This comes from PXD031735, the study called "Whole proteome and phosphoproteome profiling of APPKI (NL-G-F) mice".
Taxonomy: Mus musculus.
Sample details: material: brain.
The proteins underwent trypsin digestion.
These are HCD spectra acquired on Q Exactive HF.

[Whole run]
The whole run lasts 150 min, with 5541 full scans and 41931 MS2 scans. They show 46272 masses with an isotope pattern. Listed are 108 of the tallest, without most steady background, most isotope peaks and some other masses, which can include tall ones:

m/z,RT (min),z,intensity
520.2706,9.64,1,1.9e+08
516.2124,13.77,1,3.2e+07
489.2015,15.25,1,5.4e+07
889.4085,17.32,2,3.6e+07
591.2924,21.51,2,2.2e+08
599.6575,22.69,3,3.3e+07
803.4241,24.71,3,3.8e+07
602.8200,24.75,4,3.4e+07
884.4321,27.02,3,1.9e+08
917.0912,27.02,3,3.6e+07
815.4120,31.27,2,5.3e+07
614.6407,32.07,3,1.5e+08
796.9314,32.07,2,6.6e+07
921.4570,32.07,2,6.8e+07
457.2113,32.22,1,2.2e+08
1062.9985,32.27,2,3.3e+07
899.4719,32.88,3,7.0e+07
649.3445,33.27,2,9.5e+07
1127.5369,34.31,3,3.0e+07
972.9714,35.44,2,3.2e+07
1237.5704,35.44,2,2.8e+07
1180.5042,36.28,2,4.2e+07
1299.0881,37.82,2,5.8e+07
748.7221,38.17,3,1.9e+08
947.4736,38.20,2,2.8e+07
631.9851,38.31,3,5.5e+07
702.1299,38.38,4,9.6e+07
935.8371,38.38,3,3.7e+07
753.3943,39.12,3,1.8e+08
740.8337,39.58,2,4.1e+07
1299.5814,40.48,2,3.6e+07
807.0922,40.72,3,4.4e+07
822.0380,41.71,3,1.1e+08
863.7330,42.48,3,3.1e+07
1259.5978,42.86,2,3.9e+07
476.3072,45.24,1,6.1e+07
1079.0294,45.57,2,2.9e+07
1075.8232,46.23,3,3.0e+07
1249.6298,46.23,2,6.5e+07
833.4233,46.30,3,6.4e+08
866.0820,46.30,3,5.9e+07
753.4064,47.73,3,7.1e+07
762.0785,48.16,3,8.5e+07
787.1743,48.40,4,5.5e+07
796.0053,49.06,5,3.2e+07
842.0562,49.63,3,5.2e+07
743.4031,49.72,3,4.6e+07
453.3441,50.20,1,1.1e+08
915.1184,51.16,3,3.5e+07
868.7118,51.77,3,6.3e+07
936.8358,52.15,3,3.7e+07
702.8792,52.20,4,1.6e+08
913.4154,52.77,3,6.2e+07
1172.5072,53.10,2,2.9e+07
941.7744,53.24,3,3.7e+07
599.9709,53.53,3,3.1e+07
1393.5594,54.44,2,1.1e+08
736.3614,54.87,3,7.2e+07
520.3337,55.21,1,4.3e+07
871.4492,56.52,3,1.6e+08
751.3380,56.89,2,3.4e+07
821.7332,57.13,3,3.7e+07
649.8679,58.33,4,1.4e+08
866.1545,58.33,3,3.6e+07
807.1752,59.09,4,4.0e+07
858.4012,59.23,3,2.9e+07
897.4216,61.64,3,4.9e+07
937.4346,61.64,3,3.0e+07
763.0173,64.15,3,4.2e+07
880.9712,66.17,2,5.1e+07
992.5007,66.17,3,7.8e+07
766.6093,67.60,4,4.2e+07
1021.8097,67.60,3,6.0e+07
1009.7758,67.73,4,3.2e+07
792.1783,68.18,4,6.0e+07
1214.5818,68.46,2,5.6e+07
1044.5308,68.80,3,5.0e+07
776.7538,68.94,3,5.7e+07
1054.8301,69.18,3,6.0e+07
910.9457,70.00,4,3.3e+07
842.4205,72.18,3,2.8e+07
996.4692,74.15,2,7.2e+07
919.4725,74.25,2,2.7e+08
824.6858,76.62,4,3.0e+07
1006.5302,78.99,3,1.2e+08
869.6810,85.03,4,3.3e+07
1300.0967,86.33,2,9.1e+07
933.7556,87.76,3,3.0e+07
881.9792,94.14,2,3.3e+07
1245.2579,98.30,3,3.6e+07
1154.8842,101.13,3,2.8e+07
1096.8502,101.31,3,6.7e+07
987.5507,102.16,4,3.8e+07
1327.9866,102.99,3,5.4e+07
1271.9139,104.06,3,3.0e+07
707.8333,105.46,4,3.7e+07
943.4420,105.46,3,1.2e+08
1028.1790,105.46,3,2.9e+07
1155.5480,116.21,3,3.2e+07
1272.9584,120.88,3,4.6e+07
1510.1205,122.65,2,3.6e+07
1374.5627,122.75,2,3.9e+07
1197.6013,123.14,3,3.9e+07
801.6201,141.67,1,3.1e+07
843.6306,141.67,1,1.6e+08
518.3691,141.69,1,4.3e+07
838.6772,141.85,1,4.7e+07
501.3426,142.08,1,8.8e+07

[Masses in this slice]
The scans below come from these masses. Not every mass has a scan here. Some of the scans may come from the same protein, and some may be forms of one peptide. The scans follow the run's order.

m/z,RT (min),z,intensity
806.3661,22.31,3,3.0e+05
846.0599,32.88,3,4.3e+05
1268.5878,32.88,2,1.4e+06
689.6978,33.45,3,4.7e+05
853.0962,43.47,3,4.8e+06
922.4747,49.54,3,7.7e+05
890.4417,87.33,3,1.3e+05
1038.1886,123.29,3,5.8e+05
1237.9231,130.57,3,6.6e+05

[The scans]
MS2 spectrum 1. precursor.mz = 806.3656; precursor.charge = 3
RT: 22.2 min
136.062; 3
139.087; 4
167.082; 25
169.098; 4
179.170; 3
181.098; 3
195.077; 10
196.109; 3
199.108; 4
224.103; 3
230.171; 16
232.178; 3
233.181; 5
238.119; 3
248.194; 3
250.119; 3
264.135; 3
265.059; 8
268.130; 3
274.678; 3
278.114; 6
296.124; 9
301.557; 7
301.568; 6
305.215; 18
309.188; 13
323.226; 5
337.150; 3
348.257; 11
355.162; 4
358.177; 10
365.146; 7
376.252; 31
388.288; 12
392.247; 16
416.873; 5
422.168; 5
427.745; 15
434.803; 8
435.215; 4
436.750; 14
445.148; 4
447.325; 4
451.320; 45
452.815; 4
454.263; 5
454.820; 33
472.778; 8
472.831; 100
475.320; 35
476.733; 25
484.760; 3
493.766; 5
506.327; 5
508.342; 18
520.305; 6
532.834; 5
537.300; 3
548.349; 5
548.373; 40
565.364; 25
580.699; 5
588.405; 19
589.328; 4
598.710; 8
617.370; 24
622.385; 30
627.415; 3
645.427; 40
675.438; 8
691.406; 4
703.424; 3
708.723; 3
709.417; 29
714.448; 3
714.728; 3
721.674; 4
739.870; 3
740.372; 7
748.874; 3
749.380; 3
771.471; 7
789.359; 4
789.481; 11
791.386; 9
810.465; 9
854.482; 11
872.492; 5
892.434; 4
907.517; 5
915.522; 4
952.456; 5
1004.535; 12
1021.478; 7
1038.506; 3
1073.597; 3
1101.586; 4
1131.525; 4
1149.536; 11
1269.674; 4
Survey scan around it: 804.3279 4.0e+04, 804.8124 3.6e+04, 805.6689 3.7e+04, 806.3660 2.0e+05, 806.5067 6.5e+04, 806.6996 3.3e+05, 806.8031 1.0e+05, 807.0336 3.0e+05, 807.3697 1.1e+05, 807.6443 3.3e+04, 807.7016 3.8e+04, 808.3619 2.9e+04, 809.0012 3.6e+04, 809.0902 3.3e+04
Top candidate: [TMTpro]-SRS[Phospho]PGT[Phospho]PAGEGS[Phospho]GSPPK[TMTpro] (prob. 55%) or [TMTpro]-SRS[Phospho]PGT[Phospho]PAGEGSGS[Phospho]PPK[TMTpro] (prob. 45%)
Protein: Alpha-adducin (Add1, Q9QYC0)
Annotation (first sequence): {"451.320": "y1+", "548.373": "y2+", "645.427": "y3+", "789.481": "y5+", "392.247": "b1+", "548.349": "b2+", "274.678": "b2++", "358.177": "b3++", "435.215": "b5++", "627.415": "y3-H2O+", "714.448": "y4-H2O+", "771.471": "y5-H2O+", "915.522": "y7-H3PO4+", "1101.586": "y9-H3PO4+", "1269.674": "y11-H3PO4+", "617.370": "b3-H3PO4+", "309.188": "b3-H3PO4++", "952.456": "b6-H3PO4+", "476.733": "b6-H3PO4++", "355.162": "int(PAGE)", "305.215": "tag ion"}

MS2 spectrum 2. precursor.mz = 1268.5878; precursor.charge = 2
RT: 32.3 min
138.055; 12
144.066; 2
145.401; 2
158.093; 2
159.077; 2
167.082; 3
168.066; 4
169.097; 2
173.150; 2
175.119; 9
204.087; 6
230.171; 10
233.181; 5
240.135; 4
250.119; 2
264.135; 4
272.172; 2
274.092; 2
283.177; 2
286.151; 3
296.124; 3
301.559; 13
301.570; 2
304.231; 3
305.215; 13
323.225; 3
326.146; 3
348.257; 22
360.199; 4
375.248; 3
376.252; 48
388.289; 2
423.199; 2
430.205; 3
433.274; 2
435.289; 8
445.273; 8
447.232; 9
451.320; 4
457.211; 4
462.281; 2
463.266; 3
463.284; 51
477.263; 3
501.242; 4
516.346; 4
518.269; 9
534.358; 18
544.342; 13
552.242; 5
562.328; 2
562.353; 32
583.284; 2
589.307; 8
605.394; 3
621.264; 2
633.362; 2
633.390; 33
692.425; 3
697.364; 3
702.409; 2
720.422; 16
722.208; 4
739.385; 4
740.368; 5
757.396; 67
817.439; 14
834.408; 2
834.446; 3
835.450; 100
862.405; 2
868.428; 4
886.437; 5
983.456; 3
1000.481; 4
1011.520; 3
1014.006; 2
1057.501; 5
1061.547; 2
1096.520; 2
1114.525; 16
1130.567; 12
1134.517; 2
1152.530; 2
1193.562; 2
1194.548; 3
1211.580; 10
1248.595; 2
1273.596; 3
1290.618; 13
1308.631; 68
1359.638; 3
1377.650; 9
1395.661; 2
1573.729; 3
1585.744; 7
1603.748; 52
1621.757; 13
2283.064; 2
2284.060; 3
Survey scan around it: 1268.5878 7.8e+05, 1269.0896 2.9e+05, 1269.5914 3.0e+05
Top candidate: [TMTpro]-ASVASDPES[Phospho]PPGGNEPAAASGQR (prob. 99%)
Protein: mRNA cap guanine-N(7) methyltransferase (Rnmt, Q9D0L8)
Annotation: {"175.119": "y1+", "360.199": "y3+", "447.232": "y4+", "518.269": "y5+", "589.307": "y6+", "757.396": "y8+", "886.437": "y9+", "1000.481": "y10+", "1057.501": "y11+", "1114.525": "y12+", "1211.580": "y13+", "1308.631": "y14+", "376.252": "b1+", "463.284": "b2+", "562.353": "b3+", "633.390": "b4+", "720.422": "b5+", "835.450": "b6+", "1061.547": "b8+", "158.093": "y1-NH3+", "286.151": "y2-NH3+", "430.205": "y4-NH3+", "501.242": "y5-NH3+", "739.385": "y8-H2O+", "740.368": "y8-NH3+", "868.428": "y9-H2O+", "983.456": "y10-NH3+", "1096.520": "y12-H2O+", "1193.562": "y13-H2O+", "1194.548": "y13-NH3+", "1290.618": "y14-H2O+", "1377.650": "y15-H3PO4+", "1603.748": "y17-H3PO4+", "445.273": "b2-H2O+", "544.342": "b3-H2O+", "702.409": "b5-H2O+", "817.439": "b6-H2O+", "1130.567": "b9-H3PO4+", "348.257": "a1+", "435.289": "a2+", "534.358": "a3+", "605.394": "a4+", "692.425": "a5+", "159.077": "int(AS)", "169.097": "int(PA)", "240.135": "int(PAA)", "326.146": "int(PGGN)", "423.199": "int(PPGGN)", "552.242": "int(PPGGNE)", "305.215": "tag ion"}

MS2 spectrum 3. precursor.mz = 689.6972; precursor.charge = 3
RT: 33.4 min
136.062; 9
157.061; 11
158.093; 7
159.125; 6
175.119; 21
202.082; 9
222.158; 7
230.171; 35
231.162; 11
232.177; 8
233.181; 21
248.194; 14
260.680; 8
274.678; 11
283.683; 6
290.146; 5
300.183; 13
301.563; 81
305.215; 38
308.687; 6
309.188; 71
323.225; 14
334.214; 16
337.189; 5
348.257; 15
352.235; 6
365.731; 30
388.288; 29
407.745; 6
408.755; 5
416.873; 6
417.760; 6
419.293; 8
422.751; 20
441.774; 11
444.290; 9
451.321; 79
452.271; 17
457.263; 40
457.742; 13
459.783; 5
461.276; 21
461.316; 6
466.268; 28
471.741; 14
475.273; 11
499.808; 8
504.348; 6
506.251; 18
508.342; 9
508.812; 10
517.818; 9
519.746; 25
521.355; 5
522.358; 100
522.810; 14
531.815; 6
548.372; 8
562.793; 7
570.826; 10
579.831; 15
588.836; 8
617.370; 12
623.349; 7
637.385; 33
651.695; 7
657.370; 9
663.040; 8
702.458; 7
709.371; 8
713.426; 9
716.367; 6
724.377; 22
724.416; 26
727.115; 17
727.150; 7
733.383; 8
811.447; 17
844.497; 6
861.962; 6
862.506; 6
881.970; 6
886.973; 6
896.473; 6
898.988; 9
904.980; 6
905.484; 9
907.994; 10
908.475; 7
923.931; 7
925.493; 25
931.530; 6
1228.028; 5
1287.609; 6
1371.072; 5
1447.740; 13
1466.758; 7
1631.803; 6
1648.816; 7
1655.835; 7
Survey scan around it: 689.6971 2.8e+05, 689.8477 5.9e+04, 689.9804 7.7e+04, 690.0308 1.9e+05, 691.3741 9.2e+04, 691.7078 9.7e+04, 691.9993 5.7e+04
Top candidate: [TMTpro]-RSS[Phospho]LNSINSSDAK[TMTpro] (prob. 95%)
Protein: Dual specificity calcium/calmodulin-dependent 3',5'-cyclic nucleotide phosphodiesterase 1C (Pde1c, Q64338)
Annotation: {"451.321": "y1+", "522.358": "y2+", "637.385": "y3+", "724.416": "y4+", "811.447": "y5+", "925.493": "y6+", "461.316": "b1+", "231.162": "b1++", "274.678": "b2++", "471.741": "b5++", "504.348": "y2-H2O+", "617.370": "b3-H3PO4+", "309.188": "b3-H3PO4++", "365.731": "b4-H3PO4++", "844.497": "b5-H3PO4+", "422.751": "b5-H3PO4++", "931.530": "b6-H3PO4+", "466.268": "b6-H3PO4++", "506.251": "b6-H2O++", "522.810": "b7-H3PO4++", "562.793": "b7-H2O++", "579.831": "b8-H3PO4++", "623.349": "b9-H3PO4++", "1447.740": "b11-H3PO4+", "724.377": "b11-H3PO4++", "202.082": "int(NS)", "305.215": "tag ion"}

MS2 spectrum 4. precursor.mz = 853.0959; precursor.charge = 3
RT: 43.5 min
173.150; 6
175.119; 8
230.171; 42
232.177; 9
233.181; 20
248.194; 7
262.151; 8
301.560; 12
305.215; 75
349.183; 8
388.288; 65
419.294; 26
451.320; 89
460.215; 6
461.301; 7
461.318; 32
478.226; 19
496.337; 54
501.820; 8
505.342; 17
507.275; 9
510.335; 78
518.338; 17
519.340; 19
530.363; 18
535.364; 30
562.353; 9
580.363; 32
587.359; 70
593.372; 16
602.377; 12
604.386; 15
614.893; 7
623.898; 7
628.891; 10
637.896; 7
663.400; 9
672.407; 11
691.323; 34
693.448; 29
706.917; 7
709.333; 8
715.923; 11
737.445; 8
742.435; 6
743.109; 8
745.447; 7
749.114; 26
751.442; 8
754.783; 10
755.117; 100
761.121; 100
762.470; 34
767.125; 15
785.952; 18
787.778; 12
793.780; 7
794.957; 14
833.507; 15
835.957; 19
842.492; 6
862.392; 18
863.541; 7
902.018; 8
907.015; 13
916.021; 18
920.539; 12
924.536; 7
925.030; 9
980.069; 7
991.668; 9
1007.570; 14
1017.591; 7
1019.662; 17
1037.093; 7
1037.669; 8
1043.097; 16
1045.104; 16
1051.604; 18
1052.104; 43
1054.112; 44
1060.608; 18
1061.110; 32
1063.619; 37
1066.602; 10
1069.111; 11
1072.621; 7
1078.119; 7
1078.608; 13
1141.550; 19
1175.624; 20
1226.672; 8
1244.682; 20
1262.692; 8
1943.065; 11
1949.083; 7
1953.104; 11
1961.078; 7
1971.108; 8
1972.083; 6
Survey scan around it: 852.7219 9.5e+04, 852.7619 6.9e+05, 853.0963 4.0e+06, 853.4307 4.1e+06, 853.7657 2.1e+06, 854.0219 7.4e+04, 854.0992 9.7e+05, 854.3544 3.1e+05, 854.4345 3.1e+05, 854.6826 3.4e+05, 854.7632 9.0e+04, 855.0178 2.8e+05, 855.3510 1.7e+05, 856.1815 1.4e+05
Top candidate: [TMTpro]-RGSK[TMTpro]PS[Phospho]AS[Phospho]SAS[Phospho]LEK[TMTpro] (prob. 65%) or [TMTpro]-RGS[Phospho]K[TMTpro]PSAS[Phospho]SAS[Phospho]LEK[TMTpro] (prob. 10%) or [TMTpro]-RGSK[TMTpro]PS[Phospho]ASS[Phospho]AS[Phospho]LEK[TMTpro] (prob. 10%) or anything else (prob. 15%)
Protein: Histamine H3 receptor (Hrh3, P58406)
Annotation (first sequence): {"451.320": "y1+", "580.363": "y2+", "693.448": "y3+", "461.318": "b1+", "518.338": "b2+", "1037.669": "b4+", "519.340": "b4++", "562.353": "y2-H2O+", "762.470": "y4-H3PO4+", "833.507": "y5-H3PO4+", "920.539": "y6-H3PO4+", "587.359": "b3-H2O+", "1019.662": "b4-H2O+", "510.335": "b4-H2O++", "602.377": "b6-H3PO4++", "637.896": "b7-H3PO4++", "305.215": "tag ion"}

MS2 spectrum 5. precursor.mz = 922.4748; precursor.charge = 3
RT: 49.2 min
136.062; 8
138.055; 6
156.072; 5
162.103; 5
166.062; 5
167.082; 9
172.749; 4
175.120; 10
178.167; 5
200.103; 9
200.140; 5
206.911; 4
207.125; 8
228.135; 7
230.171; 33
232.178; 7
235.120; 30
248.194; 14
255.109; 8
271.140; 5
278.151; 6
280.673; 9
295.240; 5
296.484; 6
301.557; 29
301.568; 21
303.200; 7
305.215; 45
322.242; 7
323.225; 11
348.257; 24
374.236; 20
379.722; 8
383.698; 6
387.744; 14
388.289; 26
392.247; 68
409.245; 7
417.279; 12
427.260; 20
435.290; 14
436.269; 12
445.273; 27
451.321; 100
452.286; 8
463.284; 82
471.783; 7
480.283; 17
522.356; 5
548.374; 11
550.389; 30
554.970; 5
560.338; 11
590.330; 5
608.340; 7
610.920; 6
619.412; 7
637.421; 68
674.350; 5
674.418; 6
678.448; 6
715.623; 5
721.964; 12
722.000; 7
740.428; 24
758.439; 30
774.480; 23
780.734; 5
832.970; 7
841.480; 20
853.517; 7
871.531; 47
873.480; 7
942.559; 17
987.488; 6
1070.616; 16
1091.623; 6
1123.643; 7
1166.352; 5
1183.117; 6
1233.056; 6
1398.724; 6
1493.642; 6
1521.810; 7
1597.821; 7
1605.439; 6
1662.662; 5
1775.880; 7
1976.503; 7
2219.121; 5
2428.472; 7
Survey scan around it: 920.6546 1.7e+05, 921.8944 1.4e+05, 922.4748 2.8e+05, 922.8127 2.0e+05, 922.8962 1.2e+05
Top candidate: [TMTpro]-SAPPTLAQAQGSQGES[Phospho]PHSVK[TMTpro] (prob. 85%) or [TMTpro]-SAPPTLAQAQGS[Phospho]QGESPHSVK[TMTpro] (prob. 15%)
Protein: BTB/POZ domain-containing protein 8 (Btbd8, D3YUB6)
Annotation (first sequence): {"451.321": "y1+", "550.389": "y2+", "637.421": "y3+", "774.480": "y4+", "387.744": "y4++", "436.269": "y5++", "392.247": "b1+", "463.284": "b2+", "560.338": "b3+", "758.439": "b5+", "942.559": "b7+", "1070.616": "b8+", "619.412": "y3-H2O+", "1398.724": "y11-H3PO4+", "1597.821": "y13-H3PO4+", "445.273": "b2-H2O+", "740.428": "b5-H2O+", "853.517": "b6-H2O+", "1123.643": "b9-H2O+", "435.290": "a2+", "200.103": "int(AQ)", "207.125": "int(PH-CO)", "235.120": "int(PH)", "271.140": "int(AQA)", "409.245": "int(PPTL)", "480.283": "int(PPTLA)", "608.340": "int(PPTLAQ)", "305.215": "tag ion"}

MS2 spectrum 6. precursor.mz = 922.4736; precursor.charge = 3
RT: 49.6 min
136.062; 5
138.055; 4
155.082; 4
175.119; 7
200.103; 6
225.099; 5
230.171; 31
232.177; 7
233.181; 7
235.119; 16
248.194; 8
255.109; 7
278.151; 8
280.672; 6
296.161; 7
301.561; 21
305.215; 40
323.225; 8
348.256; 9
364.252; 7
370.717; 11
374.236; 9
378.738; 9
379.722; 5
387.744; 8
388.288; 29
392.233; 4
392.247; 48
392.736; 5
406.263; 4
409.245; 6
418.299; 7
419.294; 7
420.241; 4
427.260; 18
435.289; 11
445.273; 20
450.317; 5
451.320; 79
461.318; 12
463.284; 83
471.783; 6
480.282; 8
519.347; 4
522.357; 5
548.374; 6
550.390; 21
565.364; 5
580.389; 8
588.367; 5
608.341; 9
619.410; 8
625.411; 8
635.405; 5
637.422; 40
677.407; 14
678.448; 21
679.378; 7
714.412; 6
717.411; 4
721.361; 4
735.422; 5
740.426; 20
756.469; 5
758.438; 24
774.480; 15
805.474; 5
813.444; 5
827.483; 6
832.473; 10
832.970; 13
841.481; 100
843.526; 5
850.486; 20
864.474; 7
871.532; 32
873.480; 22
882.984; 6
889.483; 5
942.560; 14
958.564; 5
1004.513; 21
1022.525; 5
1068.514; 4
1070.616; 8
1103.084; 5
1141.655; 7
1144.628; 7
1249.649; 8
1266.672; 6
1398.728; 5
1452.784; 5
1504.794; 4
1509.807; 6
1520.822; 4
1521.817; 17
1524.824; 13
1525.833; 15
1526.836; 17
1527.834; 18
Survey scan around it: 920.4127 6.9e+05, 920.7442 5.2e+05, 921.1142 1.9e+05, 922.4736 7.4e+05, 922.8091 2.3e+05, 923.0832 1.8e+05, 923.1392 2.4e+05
The same precursor as scan 5 and at about the same time. A modification may sit on another residue here, which would move the fragments between the two sites. The peaks in common include scan 5's b5+, b7+, b8+, y1+, y2+, y3+, y4+ and y4++.
Top candidate: [TMTpro]-SAPPTLAQAQGS[Phospho]QGESPHSVK[TMTpro] (prob. 98%)
Protein: BTB/POZ domain-containing protein 8 (Btbd8, D3YUB6)
Annotation: {"451.320": "y1+", "550.390": "y2+", "637.422": "y3+", "774.480": "y4+", "387.744": "y4++", "958.564": "y6+", "1144.628": "y8+", "392.247": "b1+", "463.284": "b2+", "758.438": "b5+", "942.560": "b7+", "1070.616": "b8+", "1141.655": "b9+", "619.410": "y3-H2O+", "756.469": "y4-H2O+", "378.738": "y4-H2O++", "1398.728": "y11-H3PO4+", "1103.084": "y19-H3PO4++", "445.273": "b2-H2O+", "740.426": "b5-H2O+", "364.252": "a1+", "435.289": "a2+", "200.103": "int(AQ)", "225.099": "int(HS)", "235.119": "int(PH)", "278.151": "int(PPT-H2O)", "296.161": "int(PPT)", "409.245": "int(PPTL)", "480.282": "int(PPTLA)", "608.341": "int(PPTLAQ)", "305.215": "tag ion"}

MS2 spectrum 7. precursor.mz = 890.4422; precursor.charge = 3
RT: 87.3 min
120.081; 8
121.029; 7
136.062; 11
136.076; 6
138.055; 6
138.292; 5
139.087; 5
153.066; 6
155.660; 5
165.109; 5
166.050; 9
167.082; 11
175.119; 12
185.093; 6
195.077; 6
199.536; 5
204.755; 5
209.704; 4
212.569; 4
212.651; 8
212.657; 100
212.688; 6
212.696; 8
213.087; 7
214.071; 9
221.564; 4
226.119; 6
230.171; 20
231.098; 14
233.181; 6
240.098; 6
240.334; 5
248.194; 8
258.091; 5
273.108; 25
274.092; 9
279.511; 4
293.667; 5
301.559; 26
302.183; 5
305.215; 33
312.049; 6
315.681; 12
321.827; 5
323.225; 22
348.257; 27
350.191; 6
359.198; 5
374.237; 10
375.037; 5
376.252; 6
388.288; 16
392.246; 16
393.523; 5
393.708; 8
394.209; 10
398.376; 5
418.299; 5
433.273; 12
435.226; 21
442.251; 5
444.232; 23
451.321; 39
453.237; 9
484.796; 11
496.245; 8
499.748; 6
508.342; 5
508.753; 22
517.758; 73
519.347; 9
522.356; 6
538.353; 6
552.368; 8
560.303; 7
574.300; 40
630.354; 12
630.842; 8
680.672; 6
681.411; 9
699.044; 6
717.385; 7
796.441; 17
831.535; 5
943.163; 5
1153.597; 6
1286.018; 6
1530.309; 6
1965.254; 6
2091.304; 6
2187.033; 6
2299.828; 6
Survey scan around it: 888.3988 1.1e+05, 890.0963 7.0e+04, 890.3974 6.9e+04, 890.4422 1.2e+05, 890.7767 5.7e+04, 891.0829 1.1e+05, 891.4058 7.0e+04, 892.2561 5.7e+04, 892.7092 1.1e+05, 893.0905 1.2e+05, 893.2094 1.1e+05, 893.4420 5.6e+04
Top candidate: [TMTpro]-STHSSTELLASMGS[Phospho]VDETK[TMTpro] at M+1 (prob. 50%) or [TMTpro]-STHSSTELLAS[Phospho]MGSVDETK[TMTpro] at M+1 (prob. 45%)
Protein: BTB/POZ domain-containing protein 8 (Btbd8, D3YUB6)
Annotation (first sequence): {"451.321": "y1+", "552.368": "y2+", "681.411": "y3+", "796.441": "y4+", "392.246": "b1+", "630.354": "b3+", "315.681": "b3++", "717.385": "b4+", "359.198": "b4++", "453.237": "b6++", "517.758": "b7++", "574.300": "b8++", "630.842": "b9++", "350.191": "b4-H2O++", "393.708": "b5-H2O++", "444.232": "b6-H2O++", "508.753": "b7-H2O++", "305.215": "tag ion", "394.209": "b5-H2O++ 13C"}

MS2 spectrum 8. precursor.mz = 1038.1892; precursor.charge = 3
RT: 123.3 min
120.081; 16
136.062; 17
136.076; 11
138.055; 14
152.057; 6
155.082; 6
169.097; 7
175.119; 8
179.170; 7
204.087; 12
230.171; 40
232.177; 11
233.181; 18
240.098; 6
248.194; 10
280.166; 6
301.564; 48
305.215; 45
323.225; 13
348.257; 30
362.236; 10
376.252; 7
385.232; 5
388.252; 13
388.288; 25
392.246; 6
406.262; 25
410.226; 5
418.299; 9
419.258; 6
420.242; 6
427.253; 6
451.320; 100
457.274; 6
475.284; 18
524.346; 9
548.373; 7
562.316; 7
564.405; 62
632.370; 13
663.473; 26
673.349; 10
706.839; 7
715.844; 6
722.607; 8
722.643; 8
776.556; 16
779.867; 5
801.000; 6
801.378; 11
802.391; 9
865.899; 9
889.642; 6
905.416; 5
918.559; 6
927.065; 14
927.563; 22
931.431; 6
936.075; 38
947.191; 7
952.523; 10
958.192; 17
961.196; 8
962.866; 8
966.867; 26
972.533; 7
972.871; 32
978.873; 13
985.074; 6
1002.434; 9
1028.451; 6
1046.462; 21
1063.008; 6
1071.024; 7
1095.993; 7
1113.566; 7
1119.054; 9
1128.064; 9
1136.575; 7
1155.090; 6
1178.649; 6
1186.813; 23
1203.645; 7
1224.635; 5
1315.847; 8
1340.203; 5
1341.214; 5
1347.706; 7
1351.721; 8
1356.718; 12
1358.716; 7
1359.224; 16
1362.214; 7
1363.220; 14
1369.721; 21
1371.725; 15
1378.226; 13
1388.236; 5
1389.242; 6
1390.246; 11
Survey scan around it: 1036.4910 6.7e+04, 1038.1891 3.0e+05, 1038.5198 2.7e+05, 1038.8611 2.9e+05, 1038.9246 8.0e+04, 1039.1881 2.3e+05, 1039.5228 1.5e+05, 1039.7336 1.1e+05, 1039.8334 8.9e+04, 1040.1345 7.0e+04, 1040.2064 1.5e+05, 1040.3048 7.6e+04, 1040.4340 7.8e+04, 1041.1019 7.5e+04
Top candidate: [TMTpro]-TS[Phospho]S[Phospho]EEEDNRREEPSLLLVLK[TMTpro] (prob. 80%) or [TMTpro]-T[Phospho]SS[Phospho]EEEDNRREEPSLLLVLK[TMTpro] (prob. 10%)
Protein: Inositol hexakisphosphate and diphosphoinositol-pentakisphosphate kinase 2 (Ppip5k2, Q6ZQB6)
Annotation (first sequence): {"451.320": "y1+", "564.405": "y2+", "663.473": "y3+", "776.556": "y4+", "889.642": "y5+", "1186.813": "y8+", "1315.847": "y9+", "801.000": "y11++", "936.075": "y13++", "406.262": "b1+", "927.065": "y13-H2O++", "927.563": "y13-NH3++", "985.074": "y14-NH3++", "1178.649": "y17-NH3++", "475.284": "b2-H3PO4+", "427.253": "int(NRR)", "524.346": "int(PSLLL)", "305.215": "tag ion"}

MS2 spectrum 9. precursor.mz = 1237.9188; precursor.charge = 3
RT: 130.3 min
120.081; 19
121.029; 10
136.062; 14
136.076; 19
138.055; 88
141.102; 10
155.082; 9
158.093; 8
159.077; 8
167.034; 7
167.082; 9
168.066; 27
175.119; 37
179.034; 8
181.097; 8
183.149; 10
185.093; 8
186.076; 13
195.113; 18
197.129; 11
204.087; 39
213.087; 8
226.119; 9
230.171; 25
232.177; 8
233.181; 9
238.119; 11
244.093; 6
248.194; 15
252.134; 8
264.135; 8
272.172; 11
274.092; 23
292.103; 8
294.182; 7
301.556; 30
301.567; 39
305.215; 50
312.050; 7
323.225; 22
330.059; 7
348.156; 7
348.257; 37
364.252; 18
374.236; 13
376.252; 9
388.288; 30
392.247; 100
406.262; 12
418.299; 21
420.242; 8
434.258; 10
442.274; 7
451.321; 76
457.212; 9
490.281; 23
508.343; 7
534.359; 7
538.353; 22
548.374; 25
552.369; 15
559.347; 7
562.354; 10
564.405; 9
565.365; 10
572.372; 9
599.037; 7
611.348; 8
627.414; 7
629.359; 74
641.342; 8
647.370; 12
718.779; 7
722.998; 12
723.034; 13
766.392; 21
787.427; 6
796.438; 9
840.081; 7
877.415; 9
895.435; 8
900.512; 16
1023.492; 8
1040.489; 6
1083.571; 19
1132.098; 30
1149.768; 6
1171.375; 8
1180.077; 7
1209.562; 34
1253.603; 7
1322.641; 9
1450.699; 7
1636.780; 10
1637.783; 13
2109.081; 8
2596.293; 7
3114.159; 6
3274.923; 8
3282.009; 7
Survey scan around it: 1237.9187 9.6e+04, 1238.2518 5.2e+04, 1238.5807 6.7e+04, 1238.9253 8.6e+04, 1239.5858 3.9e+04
Top candidate: [TMTpro]-SPGTPAGEGS[Phospho]GS[Phospho]PPK[TMTpro]WQIGEQEFEALMR (prob. 50%) or [TMTpro]-SPGT[Phospho]PAGEGSGS[Phospho]PPK[TMTpro]WQIGEQEFEALMR (prob. 30%) or [TMTpro]-SPGT[Phospho]PAGEGS[Phospho]GSPPK[TMTpro]WQIGEQEFEALMR (prob. 10%)
Protein: Alpha-adducin (Add1, Q9QYC0)
Annotation (first sequence): {"175.119": "y1+", "490.281": "y4+", "766.392": "y6+", "895.435": "y7+", "1023.492": "y8+", "1209.562": "y10+", "1322.641": "y11+", "1450.699": "y12+", "1636.780": "y13+", "1083.571": "y15++", "1132.098": "y16++", "392.247": "b1+", "647.370": "b4+", "158.093": "y1-NH3+", "629.359": "b4-H2O+", "364.252": "a1+", "226.119": "int(PAG)", "244.093": "int(GEG)", "348.156": "int(FEA)", "627.414": "int(PPK[TMTpro])", "120.081": "imm F", "305.215": "tag ion", "1637.783": "y13+ 13C"}

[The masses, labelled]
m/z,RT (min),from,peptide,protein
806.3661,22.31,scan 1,[TMTpro]-SRS[Phospho]PGT[Phospho]PAGEGS[Phospho]GSPPK[TMTpro] (site uncertain),Add1
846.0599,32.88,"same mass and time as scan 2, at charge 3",[TMTpro]-ASVASDPES[Phospho]PPGGNEPAAASGQR,Rnmt
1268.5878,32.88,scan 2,[TMTpro]-ASVASDPES[Phospho]PPGGNEPAAASGQR,Rnmt
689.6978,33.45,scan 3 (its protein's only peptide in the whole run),[TMTpro]-RSS[Phospho]LNSINSSDAK[TMTpro],Pde1c (rests on one peptide)
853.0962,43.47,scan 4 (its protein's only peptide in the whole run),[TMTpro]-RGSK[TMTpro]PS[Phospho]AS[Phospho]SAS[Phospho]LEK[TMTpro] (site uncertain),Hrh3 (rests on one peptide)
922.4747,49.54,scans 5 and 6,[TMTpro]-SAPPTLAQAQGS[Phospho]QGESPHSVK[TMTpro],Btbd8
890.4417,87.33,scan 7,[TMTpro]-STHSSTELLASMGS[Phospho]VDETK[TMTpro] at M+1 (site uncertain),Btbd8
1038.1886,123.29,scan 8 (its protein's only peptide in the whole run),[TMTpro]-TS[Phospho]S[Phospho]EEEDNRREEPSLLLVLK[TMTpro] (site uncertain),Ppip5k2 (rests on one peptide)
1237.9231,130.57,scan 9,[TMTpro]-SPGTPAGEGS[Phospho]GS[Phospho]PPK[TMTpro]WQIGEQEFEALMR (site uncertain),Add1

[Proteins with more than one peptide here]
- Scans 1 and 9: 2 peptides of Alpha-adducin (Add1, Q9QYC0). These scans cover residues 353-382 of its 735 residues.
- Scans 5, 6 and 7: 2 peptides of BTB/POZ domain-containing protein 8 (Btbd8, D3YUB6). These scans cover residues 719-737 and 837-857 of its 1751 residues.